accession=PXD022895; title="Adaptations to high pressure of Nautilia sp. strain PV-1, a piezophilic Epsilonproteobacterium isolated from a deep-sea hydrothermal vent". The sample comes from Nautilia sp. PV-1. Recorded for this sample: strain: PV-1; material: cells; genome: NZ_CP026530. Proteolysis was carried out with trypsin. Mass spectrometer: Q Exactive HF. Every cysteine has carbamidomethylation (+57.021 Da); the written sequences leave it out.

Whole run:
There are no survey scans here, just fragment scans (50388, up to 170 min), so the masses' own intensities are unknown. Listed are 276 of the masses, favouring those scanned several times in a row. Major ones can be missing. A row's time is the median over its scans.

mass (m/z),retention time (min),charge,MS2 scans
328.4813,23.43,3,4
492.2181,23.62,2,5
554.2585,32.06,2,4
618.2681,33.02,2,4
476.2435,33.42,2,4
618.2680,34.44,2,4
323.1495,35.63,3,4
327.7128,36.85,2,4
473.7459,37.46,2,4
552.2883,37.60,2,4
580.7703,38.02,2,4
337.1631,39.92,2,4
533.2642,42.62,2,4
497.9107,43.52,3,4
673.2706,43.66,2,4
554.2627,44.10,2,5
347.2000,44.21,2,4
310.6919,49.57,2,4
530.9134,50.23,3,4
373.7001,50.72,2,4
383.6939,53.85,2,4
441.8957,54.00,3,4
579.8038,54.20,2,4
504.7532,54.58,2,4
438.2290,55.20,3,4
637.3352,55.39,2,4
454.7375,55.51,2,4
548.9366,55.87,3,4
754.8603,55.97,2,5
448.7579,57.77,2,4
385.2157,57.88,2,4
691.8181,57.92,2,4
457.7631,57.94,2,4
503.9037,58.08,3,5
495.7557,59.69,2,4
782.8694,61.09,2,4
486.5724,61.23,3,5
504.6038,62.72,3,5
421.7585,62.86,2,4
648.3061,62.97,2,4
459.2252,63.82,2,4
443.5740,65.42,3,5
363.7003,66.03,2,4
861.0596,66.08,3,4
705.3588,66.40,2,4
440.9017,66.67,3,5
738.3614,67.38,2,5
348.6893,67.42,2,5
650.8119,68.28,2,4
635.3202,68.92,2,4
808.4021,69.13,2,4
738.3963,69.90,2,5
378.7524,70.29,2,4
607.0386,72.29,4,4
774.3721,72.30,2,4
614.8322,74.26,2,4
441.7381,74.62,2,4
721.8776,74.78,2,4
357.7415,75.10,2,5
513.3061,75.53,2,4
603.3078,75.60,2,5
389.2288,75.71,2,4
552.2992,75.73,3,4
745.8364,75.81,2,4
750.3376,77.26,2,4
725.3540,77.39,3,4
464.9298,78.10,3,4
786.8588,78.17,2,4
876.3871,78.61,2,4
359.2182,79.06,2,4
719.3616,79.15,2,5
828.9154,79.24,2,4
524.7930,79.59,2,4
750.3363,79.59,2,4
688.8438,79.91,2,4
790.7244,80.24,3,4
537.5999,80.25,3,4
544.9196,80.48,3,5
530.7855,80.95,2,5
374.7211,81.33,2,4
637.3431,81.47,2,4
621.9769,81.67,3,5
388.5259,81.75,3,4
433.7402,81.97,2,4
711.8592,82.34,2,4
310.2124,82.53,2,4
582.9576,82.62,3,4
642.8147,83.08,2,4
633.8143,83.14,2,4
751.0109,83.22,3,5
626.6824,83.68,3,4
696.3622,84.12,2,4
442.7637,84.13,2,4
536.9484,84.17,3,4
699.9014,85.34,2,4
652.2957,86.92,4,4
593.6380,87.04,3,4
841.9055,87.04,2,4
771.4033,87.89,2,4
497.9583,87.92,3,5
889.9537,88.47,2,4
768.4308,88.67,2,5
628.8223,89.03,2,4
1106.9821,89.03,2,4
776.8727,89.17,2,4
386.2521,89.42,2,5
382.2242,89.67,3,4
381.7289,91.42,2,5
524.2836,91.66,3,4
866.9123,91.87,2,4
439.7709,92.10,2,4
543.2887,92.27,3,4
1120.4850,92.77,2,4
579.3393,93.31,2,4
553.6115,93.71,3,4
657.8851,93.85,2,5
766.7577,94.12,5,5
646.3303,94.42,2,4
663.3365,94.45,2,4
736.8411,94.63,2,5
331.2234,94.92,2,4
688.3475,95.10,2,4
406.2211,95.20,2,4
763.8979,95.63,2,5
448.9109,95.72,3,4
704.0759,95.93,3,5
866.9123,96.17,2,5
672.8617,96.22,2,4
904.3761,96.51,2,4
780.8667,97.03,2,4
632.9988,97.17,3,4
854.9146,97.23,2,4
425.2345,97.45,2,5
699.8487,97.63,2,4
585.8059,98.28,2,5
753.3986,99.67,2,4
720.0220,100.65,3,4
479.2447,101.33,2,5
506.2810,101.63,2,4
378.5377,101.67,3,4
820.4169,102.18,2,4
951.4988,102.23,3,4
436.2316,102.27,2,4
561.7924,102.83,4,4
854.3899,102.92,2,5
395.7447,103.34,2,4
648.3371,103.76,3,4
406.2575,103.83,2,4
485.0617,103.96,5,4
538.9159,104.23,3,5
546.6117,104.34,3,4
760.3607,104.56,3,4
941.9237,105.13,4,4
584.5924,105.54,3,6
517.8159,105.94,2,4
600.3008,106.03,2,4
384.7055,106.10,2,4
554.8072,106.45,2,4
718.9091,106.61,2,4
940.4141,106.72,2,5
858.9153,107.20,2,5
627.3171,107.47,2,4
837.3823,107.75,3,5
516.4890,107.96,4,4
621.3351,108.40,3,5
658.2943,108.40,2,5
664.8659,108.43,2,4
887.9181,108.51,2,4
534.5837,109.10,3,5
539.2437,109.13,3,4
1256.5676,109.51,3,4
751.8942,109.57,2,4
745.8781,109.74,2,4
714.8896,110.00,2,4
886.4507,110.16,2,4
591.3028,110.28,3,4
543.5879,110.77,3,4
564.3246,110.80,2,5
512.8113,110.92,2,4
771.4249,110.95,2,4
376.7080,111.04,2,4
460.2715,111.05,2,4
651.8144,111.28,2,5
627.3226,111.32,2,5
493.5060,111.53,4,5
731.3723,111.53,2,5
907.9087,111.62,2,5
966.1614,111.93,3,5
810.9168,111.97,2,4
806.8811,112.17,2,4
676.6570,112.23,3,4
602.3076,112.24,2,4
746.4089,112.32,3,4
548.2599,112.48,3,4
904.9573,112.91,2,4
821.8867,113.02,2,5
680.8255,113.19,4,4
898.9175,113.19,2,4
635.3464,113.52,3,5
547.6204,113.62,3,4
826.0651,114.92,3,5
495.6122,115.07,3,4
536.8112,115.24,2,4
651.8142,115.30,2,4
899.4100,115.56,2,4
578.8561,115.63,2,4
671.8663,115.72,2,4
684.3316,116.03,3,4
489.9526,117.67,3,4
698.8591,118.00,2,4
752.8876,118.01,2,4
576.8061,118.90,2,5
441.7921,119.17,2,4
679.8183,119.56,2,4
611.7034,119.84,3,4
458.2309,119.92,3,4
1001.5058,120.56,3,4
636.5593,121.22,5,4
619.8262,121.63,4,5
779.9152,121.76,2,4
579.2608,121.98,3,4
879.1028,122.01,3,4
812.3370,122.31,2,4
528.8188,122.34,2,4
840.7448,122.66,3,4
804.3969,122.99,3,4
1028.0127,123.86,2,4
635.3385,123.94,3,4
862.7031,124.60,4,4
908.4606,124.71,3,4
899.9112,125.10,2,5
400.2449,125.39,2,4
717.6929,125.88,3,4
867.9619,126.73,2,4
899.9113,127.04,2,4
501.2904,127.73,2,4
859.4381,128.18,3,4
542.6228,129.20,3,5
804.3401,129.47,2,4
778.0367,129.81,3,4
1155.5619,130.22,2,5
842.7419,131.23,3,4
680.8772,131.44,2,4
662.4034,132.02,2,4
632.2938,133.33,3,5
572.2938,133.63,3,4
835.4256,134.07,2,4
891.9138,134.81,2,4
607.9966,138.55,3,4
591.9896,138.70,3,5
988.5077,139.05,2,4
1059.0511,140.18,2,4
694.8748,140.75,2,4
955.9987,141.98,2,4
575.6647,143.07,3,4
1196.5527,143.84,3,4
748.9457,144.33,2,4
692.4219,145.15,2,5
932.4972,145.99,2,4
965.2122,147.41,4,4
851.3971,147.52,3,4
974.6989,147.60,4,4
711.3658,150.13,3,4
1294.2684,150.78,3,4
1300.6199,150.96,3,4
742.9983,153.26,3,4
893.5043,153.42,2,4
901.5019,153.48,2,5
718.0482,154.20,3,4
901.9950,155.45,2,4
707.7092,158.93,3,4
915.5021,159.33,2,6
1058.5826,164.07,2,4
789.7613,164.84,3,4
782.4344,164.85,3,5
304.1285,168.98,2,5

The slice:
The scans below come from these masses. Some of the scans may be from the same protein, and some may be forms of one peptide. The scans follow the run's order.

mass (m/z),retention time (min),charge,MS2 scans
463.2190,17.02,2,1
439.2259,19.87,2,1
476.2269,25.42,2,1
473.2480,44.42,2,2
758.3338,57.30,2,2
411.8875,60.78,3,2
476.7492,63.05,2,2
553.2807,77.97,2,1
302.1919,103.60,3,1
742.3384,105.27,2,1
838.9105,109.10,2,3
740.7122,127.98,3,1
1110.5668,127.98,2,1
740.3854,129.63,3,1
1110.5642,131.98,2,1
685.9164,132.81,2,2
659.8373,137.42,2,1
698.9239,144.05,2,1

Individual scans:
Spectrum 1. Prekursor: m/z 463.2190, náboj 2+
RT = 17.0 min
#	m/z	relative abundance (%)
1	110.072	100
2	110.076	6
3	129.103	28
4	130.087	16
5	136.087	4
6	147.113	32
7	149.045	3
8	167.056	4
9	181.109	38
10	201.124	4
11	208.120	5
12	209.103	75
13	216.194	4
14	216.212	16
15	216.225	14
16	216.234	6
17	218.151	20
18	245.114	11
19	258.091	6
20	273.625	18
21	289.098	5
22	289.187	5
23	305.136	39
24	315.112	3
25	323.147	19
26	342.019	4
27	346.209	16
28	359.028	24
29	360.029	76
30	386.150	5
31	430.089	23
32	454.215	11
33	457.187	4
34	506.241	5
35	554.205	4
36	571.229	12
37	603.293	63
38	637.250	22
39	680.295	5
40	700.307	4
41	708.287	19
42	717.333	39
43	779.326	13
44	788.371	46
Fragment matches: 147.113: y1 +K, 218.151: y2 +A, 289.187: y3 +A, 346.209: y4 +G, 506.241: y5 +C, 603.293: y6 +P, 717.333: y7 +N, 788.371: y8 +A, 209.103: b2 +HA, 323.147: b3 +N, 637.250: b6 +PCG, 708.287: b7 +A, 779.326: b8 +A, 129.103: y1-H2O, 130.087: y1-NH3, 201.124: y2-NH3, 700.307: y7-NH3, 305.136: b3-H2O, 181.109: a2, 680.295: a7, 454.215: precursor-H2O++, 258.091: internal PC, 289.098: internal CGA, 315.112: internal PCG, 386.150: internal PCGA, 457.187: internal PCGAA, 110.072: imm(H)
Candidate peptides:
1. HANPCGAAK: 0.99
From: Bifunctional purine biosynthesis protein PurH (purH, B9L973, Nautilia profundicola)

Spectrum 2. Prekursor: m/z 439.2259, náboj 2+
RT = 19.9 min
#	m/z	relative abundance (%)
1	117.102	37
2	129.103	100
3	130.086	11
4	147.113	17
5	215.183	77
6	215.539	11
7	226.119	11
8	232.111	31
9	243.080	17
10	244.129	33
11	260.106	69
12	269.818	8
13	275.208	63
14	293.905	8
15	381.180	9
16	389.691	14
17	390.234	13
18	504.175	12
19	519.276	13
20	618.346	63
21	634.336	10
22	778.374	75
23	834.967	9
Fragment matches: 147.113: y1 +K, 275.208: y2 +K, 390.234: y3 +D, 519.276: y4 +E, 618.346: y5 +V, 778.374: y6 +C, 389.691: y6++, 260.106: b2 +VC, 129.103: y1-H2O, 130.086: y1-NH3, 381.180: y6-NH3++, 232.111: a2, 244.129: internal DK, 504.175: internal CVED
Candidate peptides:
1. VCVEDKK: 0.99
From: Bifunctional purine biosynthesis protein PurH (purH, B9L973, Nautilia profundicola)

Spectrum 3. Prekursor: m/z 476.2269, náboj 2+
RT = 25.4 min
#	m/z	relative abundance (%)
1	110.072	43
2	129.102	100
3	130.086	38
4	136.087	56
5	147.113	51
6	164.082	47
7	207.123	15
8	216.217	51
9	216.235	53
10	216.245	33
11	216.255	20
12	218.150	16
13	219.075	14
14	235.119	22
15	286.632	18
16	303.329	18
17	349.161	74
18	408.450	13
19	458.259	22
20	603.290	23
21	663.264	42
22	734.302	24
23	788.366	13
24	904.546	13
Against scan 1, the neutral mass is about 26.02 Da heavier. The peaks in common include scan 1's y1, y2, y6 and y8. Moved by the same mass: scan 1's b2 to 235.119, b3 to 349.161, b6 to 663.264, b7 to 734.302.
Fragment matches: 147.113: y1 +K, 218.150: y2 +A, 603.290: y6, 788.366: y8 +AN, 164.082: b1 +(+26)-H, 235.119: b2 +A, 349.161: b3 +N, 663.264: b6 +PCG, 734.302: b7 +A, 129.102: y1-H2O, 130.086: y1-NH3, 136.087: a1, 207.123: a2, 110.072: imm(H)
Candidate peptides:
1. (+26)-HANPCGAAK: 0.90
From: Bifunctional purine biosynthesis protein PurH (purH, B9L973, Nautilia profundicola)

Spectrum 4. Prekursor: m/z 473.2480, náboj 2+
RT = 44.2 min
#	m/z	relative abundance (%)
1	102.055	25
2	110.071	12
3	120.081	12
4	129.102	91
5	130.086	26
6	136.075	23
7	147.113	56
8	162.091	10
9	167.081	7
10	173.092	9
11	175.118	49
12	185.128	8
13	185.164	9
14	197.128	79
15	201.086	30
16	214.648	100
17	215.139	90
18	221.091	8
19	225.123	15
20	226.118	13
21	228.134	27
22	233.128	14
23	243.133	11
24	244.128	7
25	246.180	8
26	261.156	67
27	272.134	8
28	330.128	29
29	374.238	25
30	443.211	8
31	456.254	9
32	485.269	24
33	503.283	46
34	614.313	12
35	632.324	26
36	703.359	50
Fragment matches: 147.113: y1 +K, 261.156: y2 +N, 374.238: y3 +I, 503.283: y4 +E, 632.324: y5 +E, 703.359: y6 +A, 243.133: b2 +EL, 443.211: b4 +AE, 129.102: y1-H2O, 130.086: y1-NH3, 244.128: y2-NH3, 485.269: y4-H2O, 614.313: y5-H2O, 225.123: b2-H2O, 102.055: a1, 215.139: a2, 173.092: internal AE-CO, 185.128: internal LA, 201.086: internal AE, 228.134: internal IN, 330.128: internal AEE
Candidate peptides:
1. ELAEEINK: 0.99
From: Bifunctional purine biosynthesis protein PurH (purH, B9L973, Nautilia profundicola)

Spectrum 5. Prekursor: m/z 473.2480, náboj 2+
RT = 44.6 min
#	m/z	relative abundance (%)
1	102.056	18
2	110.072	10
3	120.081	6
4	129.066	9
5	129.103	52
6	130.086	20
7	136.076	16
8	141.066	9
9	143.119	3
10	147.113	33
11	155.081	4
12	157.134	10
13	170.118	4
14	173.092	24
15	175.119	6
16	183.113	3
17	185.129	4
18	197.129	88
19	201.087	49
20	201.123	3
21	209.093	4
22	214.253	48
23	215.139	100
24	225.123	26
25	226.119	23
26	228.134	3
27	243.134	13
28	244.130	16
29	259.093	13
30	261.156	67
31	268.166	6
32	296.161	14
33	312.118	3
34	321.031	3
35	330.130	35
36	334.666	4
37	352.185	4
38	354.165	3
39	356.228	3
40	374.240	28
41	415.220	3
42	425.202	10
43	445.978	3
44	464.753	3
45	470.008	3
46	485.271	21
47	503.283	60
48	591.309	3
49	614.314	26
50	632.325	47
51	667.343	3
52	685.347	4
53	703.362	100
Same precursor as scan 4 and at about the same time. Shared peaks include scan 4's b2, y1, y2, y3, y4, y5 and y6.
Fragment matches: 147.113: y1 +K, 261.156: y2 +N, 374.240: y3 +I, 503.283: y4 +E, 632.325: y5 +E, 703.362: y6 +A, 352.185: y6++, 243.134: b2 +EL, 685.347: b6, 129.103: y1-H2O, 130.086: y1-NH3, 244.130: y2-NH3, 356.228: y3-H2O, 485.271: y4-H2O, 614.314: y5-H2O, 225.123: b2-H2O, 296.161: b3-H2O, 425.202: b4-H2O, 102.056: a1, 215.139: a2, 157.134: internal LA-CO, 173.092: internal AE-CO, 185.129: internal LA, 201.087: internal AE, 228.134: internal IN, 259.093: internal EE, 312.118: internal AEE-H2O, 330.130: internal AEE
Candidate peptides:
1. ELAEEINK: 0.99
From: Bifunctional purine biosynthesis protein PurH (purH, B9L973, Nautilia profundicola)

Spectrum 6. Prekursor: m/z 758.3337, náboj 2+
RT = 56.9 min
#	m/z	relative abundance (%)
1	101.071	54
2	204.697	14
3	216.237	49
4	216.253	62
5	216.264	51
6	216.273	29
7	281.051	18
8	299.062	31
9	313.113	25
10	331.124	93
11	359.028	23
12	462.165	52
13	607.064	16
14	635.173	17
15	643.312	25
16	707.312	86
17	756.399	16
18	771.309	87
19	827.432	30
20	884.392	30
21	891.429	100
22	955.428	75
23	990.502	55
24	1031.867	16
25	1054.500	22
Fragment matches: 771.309: y7, 884.392: y8 +I, 955.428: y9 +A, 1054.500: y10 +V, 331.124: b3 +DSQ, 462.165: b4 +M, 707.312: y7-CH4SO, 891.429: y9-CH4SO, 990.502: y10-CH4SO, 313.113: b3-H2O, 101.071: imm(Q)
Candidate peptides:
1. DSQMVAIGM(ox)GM(ox)TSR: 0.90
From: Bifunctional purine biosynthesis protein PurH (purH, B9L973, Nautilia profundicola)

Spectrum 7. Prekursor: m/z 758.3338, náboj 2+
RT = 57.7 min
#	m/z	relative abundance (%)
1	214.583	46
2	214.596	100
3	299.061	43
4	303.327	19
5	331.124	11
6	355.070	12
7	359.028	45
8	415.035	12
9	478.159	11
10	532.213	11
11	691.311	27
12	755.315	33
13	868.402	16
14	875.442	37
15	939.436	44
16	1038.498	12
Fragment matches: 755.315: y7, 868.402: y8 +I, 939.436: y9 +A, 1038.498: y10 +V, 331.124: b3 +DSQ, 478.159: b4 +M(ox), 875.442: y9-CH4SO
Candidate peptides:
1. DSQM(ox)VAIGM(ox)GMTSR: 0.50
2. DSQM(ox)VAIGMGM(ox)TSR: 0.35
From: Bifunctional purine biosynthesis protein PurH (purH, B9L973, Nautilia profundicola)

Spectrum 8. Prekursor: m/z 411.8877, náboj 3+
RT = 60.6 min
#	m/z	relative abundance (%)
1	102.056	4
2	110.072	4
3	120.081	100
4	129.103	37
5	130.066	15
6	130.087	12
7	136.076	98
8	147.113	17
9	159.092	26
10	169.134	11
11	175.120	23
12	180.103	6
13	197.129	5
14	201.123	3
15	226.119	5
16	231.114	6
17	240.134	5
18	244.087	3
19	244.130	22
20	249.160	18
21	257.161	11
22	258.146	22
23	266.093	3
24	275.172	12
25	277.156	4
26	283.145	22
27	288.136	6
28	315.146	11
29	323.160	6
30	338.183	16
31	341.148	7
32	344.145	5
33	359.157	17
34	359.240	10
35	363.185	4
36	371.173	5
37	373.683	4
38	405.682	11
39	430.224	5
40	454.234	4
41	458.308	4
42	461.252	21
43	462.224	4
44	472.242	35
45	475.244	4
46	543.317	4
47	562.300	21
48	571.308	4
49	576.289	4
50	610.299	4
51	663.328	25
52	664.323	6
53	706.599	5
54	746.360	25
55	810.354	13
Fragment matches: 147.113: y1 +K, 275.172: y2 +Q, 461.252: y3 +W, 562.300: y4 +T, 244.130: b2 +KD, 359.157: b3 +D, 472.242: b4 +L, 571.308: b5 +V, 129.103: y1-H2O, 130.087: y1-NH3, 257.161: y2-H2O, 258.146: y2-NH3, 226.119: b2-H2O, 341.148: b3-H2O, 454.234: b4-H2O, 277.156: b5-H2O++, 543.317: a5, 344.145: internal DDL, 159.092: imm(W)
Candidate peptides:
1. KDDLVTTWQK: 0.99
From: Bifunctional purine biosynthesis protein PurH (purH, B9L973, Nautilia profundicola)

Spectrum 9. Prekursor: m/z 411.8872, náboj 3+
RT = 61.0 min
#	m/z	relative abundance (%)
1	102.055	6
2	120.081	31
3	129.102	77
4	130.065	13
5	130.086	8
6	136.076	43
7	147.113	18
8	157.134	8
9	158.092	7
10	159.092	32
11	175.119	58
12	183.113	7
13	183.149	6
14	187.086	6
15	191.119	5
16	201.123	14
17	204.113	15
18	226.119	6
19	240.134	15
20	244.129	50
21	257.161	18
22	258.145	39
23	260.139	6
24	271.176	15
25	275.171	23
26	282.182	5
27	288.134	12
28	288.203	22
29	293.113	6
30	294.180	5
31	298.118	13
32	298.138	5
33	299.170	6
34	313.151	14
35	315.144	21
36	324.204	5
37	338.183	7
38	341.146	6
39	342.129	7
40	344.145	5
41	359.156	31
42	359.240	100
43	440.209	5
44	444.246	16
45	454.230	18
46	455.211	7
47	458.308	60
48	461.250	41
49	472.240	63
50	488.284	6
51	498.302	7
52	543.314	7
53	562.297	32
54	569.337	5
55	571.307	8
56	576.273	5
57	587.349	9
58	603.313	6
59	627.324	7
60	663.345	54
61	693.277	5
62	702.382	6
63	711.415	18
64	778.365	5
Same precursor as scan 8 and at about the same time. The peaks in common include scan 8's b2, b3, b4, b5, y1, y2, y3 and y4.
Fragment matches: 147.113: y1 +K, 275.171: y2 +Q, 461.250: y3 +W, 562.297: y4 +T, 663.345: y5 +T, 244.129: b2 +KD, 359.156: b3 +D, 472.240: b4 +L, 571.307: b5 +V, 129.102: y1-H2O, 130.086: y1-NH3, 257.161: y2-H2O, 258.145: y2-NH3, 226.119: b2-H2O, 341.146: b3-H2O, 342.129: b3-NH3, 454.230: b4-H2O, 455.211: b4-NH3, 444.246: a4, 543.314: a5, 344.145: internal DDL, 159.092: imm(W)
Candidate peptides:
1. KDDLVTTWQK: 0.99
From: Bifunctional purine biosynthesis protein PurH (purH, B9L973, Nautilia profundicola)

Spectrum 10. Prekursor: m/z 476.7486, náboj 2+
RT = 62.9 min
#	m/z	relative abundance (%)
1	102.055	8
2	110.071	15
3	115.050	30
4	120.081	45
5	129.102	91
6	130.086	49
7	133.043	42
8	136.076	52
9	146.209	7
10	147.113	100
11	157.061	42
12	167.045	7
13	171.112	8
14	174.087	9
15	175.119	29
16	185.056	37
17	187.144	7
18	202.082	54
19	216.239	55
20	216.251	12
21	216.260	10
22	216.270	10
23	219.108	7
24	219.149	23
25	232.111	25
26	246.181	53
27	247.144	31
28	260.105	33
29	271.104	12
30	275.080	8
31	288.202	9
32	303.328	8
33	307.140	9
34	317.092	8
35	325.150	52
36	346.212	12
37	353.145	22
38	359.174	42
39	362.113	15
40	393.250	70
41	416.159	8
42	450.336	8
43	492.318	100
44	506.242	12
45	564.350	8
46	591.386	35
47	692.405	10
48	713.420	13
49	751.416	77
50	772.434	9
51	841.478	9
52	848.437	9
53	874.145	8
Fragment matches: 147.113: y1 +K, 246.181: y2 +V, 393.250: y3 +F, 492.318: y4 +V, 591.386: y5 +V, 751.416: y6 +C, 202.082: b2 +SN, 362.113: b3 +C, 129.102: y1-H2O, 130.086: y1-NH3, 848.437: y7-NH3, 185.056: b2-NH3, 174.087: a2, 219.149: internal VF-CO, 232.111: internal CV-CO, 247.144: internal VF, 260.105: internal CV, 275.080: internal NC, 346.212: internal VVF, 359.174: internal CVV, 506.242: internal CVVF, 120.081: imm(F), 133.043: imm(C(cam))
Candidate peptides:
1. SNCVVFVK: 0.99
From: Bifunctional purine biosynthesis protein PurH (purH, B9L973, Nautilia profundicola)

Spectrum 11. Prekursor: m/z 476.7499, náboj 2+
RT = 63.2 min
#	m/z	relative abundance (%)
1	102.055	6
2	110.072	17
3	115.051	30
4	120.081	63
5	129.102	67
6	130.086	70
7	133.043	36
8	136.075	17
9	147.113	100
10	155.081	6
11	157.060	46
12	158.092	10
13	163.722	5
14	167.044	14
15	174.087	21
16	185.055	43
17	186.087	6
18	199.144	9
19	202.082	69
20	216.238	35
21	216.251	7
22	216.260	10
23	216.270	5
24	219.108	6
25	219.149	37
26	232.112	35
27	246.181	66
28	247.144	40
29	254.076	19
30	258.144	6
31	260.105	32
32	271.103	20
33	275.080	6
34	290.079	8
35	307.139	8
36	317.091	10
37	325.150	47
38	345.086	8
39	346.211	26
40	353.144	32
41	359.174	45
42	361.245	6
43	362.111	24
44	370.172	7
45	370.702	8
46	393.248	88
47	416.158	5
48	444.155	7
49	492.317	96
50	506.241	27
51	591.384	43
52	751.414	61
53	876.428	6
Same precursor as scan 10 and at about the same time. Recurring here: that scan's b2, b3, y1, y2, y3, y4, y5 and y6.
Fragment matches: 147.113: y1 +K, 246.181: y2 +V, 393.248: y3 +F, 492.317: y4 +V, 591.384: y5 +V, 751.414: y6 +C, 202.082: b2 +SN, 362.111: b3 +C, 129.102: y1-H2O, 130.086: y1-NH3, 185.055: b2-NH3, 345.086: b3-NH3, 444.155: b4-NH3, 174.087: a2, 199.144: internal VV, 219.149: internal VF-CO, 232.112: internal CV-CO, 247.144: internal VF, 260.105: internal CV, 275.080: internal NC, 346.211: internal VVF, 359.174: internal CVV, 506.241: internal CVVF, 120.081: imm(F), 133.043: imm(C(cam))
Candidate peptides:
1. SNCVVFVK: 0.99
From: Bifunctional purine biosynthesis protein PurH (purH, B9L973, Nautilia profundicola)

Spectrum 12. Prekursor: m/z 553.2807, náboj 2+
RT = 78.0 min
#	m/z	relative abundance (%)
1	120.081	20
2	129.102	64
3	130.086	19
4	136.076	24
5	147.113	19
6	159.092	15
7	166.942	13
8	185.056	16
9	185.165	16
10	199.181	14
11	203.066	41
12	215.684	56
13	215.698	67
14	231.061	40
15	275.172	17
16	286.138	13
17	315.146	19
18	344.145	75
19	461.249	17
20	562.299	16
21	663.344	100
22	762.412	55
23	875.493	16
Relative to scan 9, the neutral mass is about 128.09 Da lighter. Shared peaks include that scan's y1, y2, y3, y4 and y5. Moved by the same mass: scan 9's b3 to 231.061 (b2 here), b4 to 344.145 (b3 here).
Fragment matches: 147.113: y1 +K, 275.172: y2 +Q, 461.249: y3 +W, 562.299: y4 +T, 663.344: y5 +T, 762.412: y6 +V, 875.493: y7 +L, 231.061: b2 +DD, 344.145: b3 +L, 129.102: y1-H2O, 130.086: y1-NH3, 203.066: a2, 315.146: internal WQ, 159.092: imm(W)
Candidate peptides:
1. DDLVTTWQK: 0.99
From: Bifunctional purine biosynthesis protein PurH (purH, B9L973, Nautilia profundicola)

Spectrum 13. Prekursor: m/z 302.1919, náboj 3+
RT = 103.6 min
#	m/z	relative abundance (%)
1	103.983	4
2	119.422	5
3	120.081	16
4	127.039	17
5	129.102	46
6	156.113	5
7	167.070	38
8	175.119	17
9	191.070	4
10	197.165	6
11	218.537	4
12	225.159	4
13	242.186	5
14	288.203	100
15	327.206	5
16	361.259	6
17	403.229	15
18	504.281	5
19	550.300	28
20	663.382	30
Fragment matches: 175.119: y1 +R, 288.203: y2 +L, 403.229: y3 +D, 550.300: y4 +F, 663.382: y5 +L, 242.186: b2 +IK, 225.159: b2-NH3, 504.281: internal KLFD, 120.081: imm(F)
Candidate peptides:
1. IKLFDLR: 0.99
From: Bifunctional purine biosynthesis protein PurH (purH, B9L973, Nautilia profundicola)

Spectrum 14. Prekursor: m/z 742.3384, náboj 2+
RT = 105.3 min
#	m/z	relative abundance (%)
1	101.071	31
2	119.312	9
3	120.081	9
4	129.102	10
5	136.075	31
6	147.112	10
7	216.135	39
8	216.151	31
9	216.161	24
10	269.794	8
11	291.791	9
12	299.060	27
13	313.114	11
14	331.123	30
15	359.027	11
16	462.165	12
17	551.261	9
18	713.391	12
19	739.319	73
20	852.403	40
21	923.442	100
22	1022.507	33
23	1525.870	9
Compared with scan 6, the neutral mass is about 31.99 Da lighter. The peaks in common include that scan's b3 and b4. Moved by the same mass: scan 6's y7 to 739.319, y8 to 852.403, y9 to 923.442, y10 to 1022.507.
Fragment matches: 551.261: y5, 739.319: y7 +GM, 852.403: y8 +I, 923.442: y9 +A, 1022.507: y10 +V, 331.123: b3 +DSQ, 462.165: b4 +M, 313.114: b3-H2O, 101.071: imm(Q)
Candidate peptides:
1. DSQMVAIGMGMTSR: 0.90
From: Bifunctional purine biosynthesis protein PurH (purH, B9L973, Nautilia profundicola)

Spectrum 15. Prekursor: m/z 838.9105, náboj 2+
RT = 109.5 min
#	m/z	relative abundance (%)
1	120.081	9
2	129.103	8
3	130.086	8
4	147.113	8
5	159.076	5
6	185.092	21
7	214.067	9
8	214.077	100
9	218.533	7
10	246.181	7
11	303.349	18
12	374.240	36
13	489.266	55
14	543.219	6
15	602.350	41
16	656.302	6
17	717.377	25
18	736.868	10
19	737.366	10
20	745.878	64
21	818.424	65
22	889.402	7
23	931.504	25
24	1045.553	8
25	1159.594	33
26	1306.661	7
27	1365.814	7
Fragment matches: 147.113: y1 +K, 246.181: y2 +V, 374.240: y4 +GA, 489.266: y5 +N(deam), 602.350: y6 +I, 717.377: y7 +D, 818.424: y8 +T, 931.504: y9 +L, 1045.553: y10 +N, 1159.594: y11 +N, 1306.661: y12 +F, 745.878: y14++ +PS, 129.103: y1-H2O, 130.086: y1-NH3, 736.868: y14-H2O++, 737.366: y14-NH3++, 159.076: a2, 185.092: internal PS, 120.081: imm(F)
Candidate peptides:
1. GEPSFNNLTDIN(deam)GAVK: 0.99
From: Bifunctional purine biosynthesis protein PurH (purH, B9L973, Nautilia profundicola)

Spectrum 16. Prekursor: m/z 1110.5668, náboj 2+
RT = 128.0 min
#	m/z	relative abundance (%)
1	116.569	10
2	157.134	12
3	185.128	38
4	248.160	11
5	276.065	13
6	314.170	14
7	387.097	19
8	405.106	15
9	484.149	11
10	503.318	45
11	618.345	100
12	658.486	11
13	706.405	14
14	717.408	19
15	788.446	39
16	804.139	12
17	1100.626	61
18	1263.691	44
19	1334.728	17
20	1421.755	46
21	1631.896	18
Fragment matches: 248.160: y2 +TK, 503.318: y5 +GVV, 618.345: y6 +N(deam), 717.408: y7 +V, 788.446: y8 +A, 1100.626: y12, 1263.691: y13 +Y, 1334.728: y14 +A, 1421.755: y15 +S, 1631.896: y17 +PI, 185.128: b2 +AL, 314.170: b3 +E, 157.134: a2, 276.065: internal CD, 387.097: internal ECD-H2O, 405.106: internal ECD
Candidate peptides:
1. ALECDPISAYGGVVAVN(deam)GVVTK: 0.99
From: Bifunctional purine biosynthesis protein PurH (purH, B9L973, Nautilia profundicola)

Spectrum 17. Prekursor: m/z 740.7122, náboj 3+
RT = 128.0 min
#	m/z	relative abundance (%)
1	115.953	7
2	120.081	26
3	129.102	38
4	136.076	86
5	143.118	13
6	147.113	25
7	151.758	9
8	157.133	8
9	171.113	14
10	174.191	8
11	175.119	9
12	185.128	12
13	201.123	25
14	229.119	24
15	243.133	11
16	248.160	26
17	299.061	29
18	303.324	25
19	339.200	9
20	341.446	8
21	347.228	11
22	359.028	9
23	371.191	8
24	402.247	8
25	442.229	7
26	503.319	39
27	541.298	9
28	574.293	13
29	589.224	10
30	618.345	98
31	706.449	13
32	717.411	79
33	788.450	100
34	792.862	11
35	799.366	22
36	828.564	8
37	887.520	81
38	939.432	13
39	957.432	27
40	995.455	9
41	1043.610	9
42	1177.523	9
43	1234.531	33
The same neutral mass as scan 16, in a different charge state and at about the same time. Shared peaks include scan 16's b2, y2, y5, y6, y7 and y8.
Fragment matches: 147.113: y1 +K, 248.160: y2 +T, 347.228: y3 +V, 503.319: y5 +GV, 618.345: y6 +N(deam), 717.411: y7 +V, 788.450: y8 +A, 887.520: y9 +V, 1043.610: y11 +GV, 185.128: b2 +AL, 589.224: b5 +ECD, 799.366: b7 +PI, 957.432: b9 +SA, 1177.523: b11 +YG, 1234.531: b12 +G, 129.102: y1-H2O, 939.432: b9-H2O, 157.133: a2, 143.118: internal VA-CO, 171.113: internal VA, 201.123: internal IS, 243.133: internal LE, 371.191: internal VN(deam)GV, 136.076: imm(Y)
Candidate peptides:
1. ALECDPISAYGGVVAVN(deam)GVVTK: 0.99
From: Bifunctional purine biosynthesis protein PurH (purH, B9L973, Nautilia profundicola)

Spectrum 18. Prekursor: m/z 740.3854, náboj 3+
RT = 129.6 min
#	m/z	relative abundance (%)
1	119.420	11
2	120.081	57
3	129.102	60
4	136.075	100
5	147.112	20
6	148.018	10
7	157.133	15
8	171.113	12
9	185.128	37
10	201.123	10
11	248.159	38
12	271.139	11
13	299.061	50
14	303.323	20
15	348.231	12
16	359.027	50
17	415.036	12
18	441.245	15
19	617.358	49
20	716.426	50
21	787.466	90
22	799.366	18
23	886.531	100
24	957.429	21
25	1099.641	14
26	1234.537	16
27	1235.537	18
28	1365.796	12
Compared with scan 17, the neutral mass is about 0.98 Da lighter. The peaks in common include scan 17's b2, b7, b9, b12, y1 and y2. Moved by the same mass: that scan's y6 to 617.358, y7 to 716.426, y8 to 787.466, y9 to 886.531.
Fragment matches: 147.112: y1 +K, 248.159: y2 +T, 617.358: y6, 716.426: y7 +V, 787.466: y8 +A, 886.531: y9 +V, 1099.641: y12 +GGV, 185.128: b2 +AL, 799.366: b7, 957.429: b9 +SA, 1234.537: b12 +YGG, 129.102: y1-H2O, 157.133: a2, 171.113: internal VA, 201.123: internal IS, 271.139: internal VNG, 136.075: imm(Y), 1235.537: b12 iso1
Candidate peptides:
1. ALECDPISAYGGVVAVNGVVTK: 0.99
From: Bifunctional purine biosynthesis protein PurH (purH, B9L973, Nautilia profundicola)

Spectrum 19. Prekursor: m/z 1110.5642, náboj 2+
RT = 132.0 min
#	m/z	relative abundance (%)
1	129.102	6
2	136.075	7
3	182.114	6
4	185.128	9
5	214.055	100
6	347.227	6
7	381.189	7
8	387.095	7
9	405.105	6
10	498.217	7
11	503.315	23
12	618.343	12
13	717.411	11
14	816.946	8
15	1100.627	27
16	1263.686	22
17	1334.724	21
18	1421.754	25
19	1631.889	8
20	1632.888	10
The same neutral mass as scan 17, at another charge, but 4 min later. Shared peaks include scan 17's b2, y3, y5, y6 and y7.
Fragment matches: 347.227: y3 +VTK, 503.315: y5 +GV, 618.343: y6 +N(deam), 717.411: y7 +V, 1100.627: y12, 1263.686: y13 +Y, 1334.724: y14 +A, 1421.754: y15 +S, 1631.889: y17 +PI, 185.128: b2 +AL, 129.102: y1-H2O, 387.095: internal ECD-H2O, 405.105: internal ECD, 136.075: imm(Y), 1632.888: y17 iso1
Candidate peptides:
1. ALECDPISAYGGVVAVN(deam)GVVTK: 0.90
From: Bifunctional purine biosynthesis protein PurH (purH, B9L973, Nautilia profundicola)

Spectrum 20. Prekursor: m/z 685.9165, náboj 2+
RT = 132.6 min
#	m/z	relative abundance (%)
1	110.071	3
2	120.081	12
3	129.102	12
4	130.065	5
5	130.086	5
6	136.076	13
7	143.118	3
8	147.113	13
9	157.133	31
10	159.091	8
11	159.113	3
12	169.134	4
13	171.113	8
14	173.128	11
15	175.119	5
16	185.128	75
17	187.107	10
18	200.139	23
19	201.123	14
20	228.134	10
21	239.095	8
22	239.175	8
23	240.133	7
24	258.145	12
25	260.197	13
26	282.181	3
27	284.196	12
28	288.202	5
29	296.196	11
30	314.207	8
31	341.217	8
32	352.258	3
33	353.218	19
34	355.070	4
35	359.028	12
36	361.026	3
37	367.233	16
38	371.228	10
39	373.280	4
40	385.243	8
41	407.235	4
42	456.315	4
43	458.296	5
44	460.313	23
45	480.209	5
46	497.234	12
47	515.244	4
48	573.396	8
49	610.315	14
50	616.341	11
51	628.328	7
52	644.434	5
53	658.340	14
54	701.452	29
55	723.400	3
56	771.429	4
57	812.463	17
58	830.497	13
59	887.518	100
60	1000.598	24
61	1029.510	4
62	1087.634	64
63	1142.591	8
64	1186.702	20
Fragment matches: 147.113: y1 +K, 260.197: y2 +I, 373.280: y3 +I, 460.313: y4 +S, 573.396: y5 +I, 644.434: y6 +A, 701.452: y7 +G, 830.497: y8 +E, 887.518: y9 +G, 1000.598: y10 +L, 1087.634: y11 +S, 1186.702: y12 +V, 185.128: b2 +IA, 284.196: b3 +V, 371.228: b4 +S, 129.102: y1-H2O, 130.086: y1-NH3, 407.235: y8-NH3++, 353.218: b4-H2O, 157.133: a2, 143.118: internal AV-CO, 159.113: internal VS-CO, 171.113: internal AV, 173.128: internal SL-CO, 187.107: internal VS, 201.123: internal SL, 240.133: internal AVS-H2O, 258.145: internal AVS, 296.196: internal ISI-H2O, 314.207: internal ISI, 385.243: internal AISI
Candidate peptides:
1. IAVSLGEGAISIIK: 0.99
From: Bifunctional purine biosynthesis protein PurH (purH, B9L973, Nautilia profundicola)

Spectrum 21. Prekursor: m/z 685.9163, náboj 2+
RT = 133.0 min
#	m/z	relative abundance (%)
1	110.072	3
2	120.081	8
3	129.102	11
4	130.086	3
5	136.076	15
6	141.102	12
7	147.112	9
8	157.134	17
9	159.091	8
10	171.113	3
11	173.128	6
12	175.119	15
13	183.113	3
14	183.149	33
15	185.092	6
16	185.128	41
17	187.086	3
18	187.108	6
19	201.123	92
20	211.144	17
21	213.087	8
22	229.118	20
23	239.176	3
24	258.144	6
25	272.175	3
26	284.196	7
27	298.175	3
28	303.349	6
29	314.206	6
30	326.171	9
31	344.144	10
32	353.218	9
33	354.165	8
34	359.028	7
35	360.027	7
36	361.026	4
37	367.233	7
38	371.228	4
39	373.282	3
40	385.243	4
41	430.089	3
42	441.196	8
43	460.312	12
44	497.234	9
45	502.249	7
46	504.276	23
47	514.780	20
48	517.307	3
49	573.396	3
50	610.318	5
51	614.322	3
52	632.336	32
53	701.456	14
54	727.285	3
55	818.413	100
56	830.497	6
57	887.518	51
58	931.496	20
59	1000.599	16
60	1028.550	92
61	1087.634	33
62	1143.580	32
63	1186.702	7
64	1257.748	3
The same precursor as scan 20 and at about the same time. Recurring here: that scan's y4, y5, y7, y8, y9, y10, y11 and y12.
Fragment matches: 147.112: y1 +K, 373.282: y3 +II, 460.312: y4 +S, 573.396: y5 +I, 701.456: y7 +GA, 830.497: y8 +E, 887.518: y9 +G, 1000.599: y10 +L, 1087.634: y11 +S, 1186.702: y12 +V, 1257.748: y13 +A, 185.128: b2 +IA, 284.196: b3 +V, 371.228: b4 +S, 129.102: y1-H2O, 130.086: y1-NH3, 353.218: b4-H2O, 157.134: a2, 258.144: internal AVS, 314.206: internal ISI, 385.243: internal AISI
Candidate peptides:
1. IAVSLGEGAISIIK: 0.99
From: Bifunctional purine biosynthesis protein PurH (purH, B9L973, Nautilia profundicola)

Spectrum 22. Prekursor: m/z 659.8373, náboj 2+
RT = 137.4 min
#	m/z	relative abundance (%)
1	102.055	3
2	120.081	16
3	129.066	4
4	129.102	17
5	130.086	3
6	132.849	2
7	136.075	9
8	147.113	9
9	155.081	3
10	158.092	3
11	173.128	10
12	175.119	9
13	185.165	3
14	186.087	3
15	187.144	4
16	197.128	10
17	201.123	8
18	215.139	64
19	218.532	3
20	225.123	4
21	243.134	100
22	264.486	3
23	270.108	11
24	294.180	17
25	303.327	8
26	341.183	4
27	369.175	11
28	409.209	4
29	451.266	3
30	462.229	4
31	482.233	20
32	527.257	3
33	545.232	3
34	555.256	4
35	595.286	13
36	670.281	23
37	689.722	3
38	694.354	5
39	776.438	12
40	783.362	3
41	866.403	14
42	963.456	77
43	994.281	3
Fragment matches: 147.113: y1 +K, 294.180: y2 +F, 409.209: y3 +D, 595.286: y4 +W, 694.354: y5 +V, 866.403: y7 +GD, 963.456: y8 +P, 482.233: y8++, 243.134: b2 +LE, 129.102: y1-H2O, 130.086: y1-NH3, 225.123: b2-H2O, 215.139: a2, 155.081: internal PG, 270.108: internal PGD, 369.175: internal PGDV, 555.256: internal PGDVW, 670.281: internal PGDVWD, 102.055: imm(E), 120.081: imm(F)
Candidate peptides:
1. LEIPGDVWDFK: 0.99
From: Bifunctional purine biosynthesis protein PurH (purH, B9L973, Nautilia profundicola)

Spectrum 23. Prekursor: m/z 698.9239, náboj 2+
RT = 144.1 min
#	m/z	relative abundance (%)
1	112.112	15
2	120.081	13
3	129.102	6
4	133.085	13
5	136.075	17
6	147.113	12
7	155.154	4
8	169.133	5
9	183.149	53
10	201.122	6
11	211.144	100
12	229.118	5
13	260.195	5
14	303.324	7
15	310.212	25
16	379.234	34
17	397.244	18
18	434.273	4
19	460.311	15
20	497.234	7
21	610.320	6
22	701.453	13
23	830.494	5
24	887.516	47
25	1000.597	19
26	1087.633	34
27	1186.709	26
Against scan 20, this peptide measures about 26.01 Da heavier. Recurring here: that scan's y2, y4, y7, y8, y9, y10, y11 and y12. Moved by the same mass: that scan's b2 to 211.144, b3 to 310.212, b4 to 397.244.
Fragment matches: 147.113: y1 +K, 260.195: y2 +I, 460.311: y4 +SI, 701.453: y7 +GAI, 830.494: y8 +E, 887.516: y9 +G, 1000.597: y10 +L, 1087.633: y11 +S, 1186.709: y12 +V, 211.144: b2 +(+26)-IA, 310.212: b3 +V, 397.244: b4 +S, 129.102: y1-H2O, 379.234: b4-H2O, 112.112: a1, 183.149: a2, 201.122: internal SL
Candidate peptides:
1. (+26)-IAVSLGEGAISIIK: 0.85
From: Bifunctional purine biosynthesis protein PurH (purH, B9L973, Nautilia profundicola)

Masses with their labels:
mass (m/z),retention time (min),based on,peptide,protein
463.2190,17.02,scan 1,HANPCGAAK,purH
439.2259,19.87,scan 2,VCVEDKK,purH
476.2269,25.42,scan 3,(+26)-HANPCGAAK,purH
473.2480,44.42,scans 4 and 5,ELAEEINK,purH
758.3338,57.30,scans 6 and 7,DSQMVAIGM(ox)GM(ox)TSR,purH
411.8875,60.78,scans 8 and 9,KDDLVTTWQK,purH
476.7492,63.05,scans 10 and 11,SNCVVFVK,purH
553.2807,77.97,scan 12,DDLVTTWQK,purH
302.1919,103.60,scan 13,IKLFDLR,purH
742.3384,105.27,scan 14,DSQMVAIGMGMTSR,purH
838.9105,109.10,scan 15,GEPSFNNLTDIN(deam)GAVK,purH
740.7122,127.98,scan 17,ALECDPISAYGGVVAVN(deam)GVVTK,purH
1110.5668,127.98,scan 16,ALECDPISAYGGVVAVN(deam)GVVTK,purH
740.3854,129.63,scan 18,ALECDPISAYGGVVAVNGVVTK,purH
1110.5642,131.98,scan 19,ALECDPISAYGGVVAVN(deam)GVVTK,purH
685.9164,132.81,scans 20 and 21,IAVSLGEGAISIIK,purH
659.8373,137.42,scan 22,LEIPGDVWDFK,purH
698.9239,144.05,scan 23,(+26)-IAVSLGEGAISIIK,purH

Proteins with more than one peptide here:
- Scans 1, 2, 3, 4, 5, 6, 7, 8, 9, 10, 11, 12, 13, 14, 15, 16, 17, 18, 19, 20, 21, 22 and 23: 12 peptides of Bifunctional purine biosynthesis protein PurH (purH, B9L973, Nautilia profundicola). These scans cover residues 233-311, 336-342, 346-356, 384-390 and 404-425 of its 504 residues.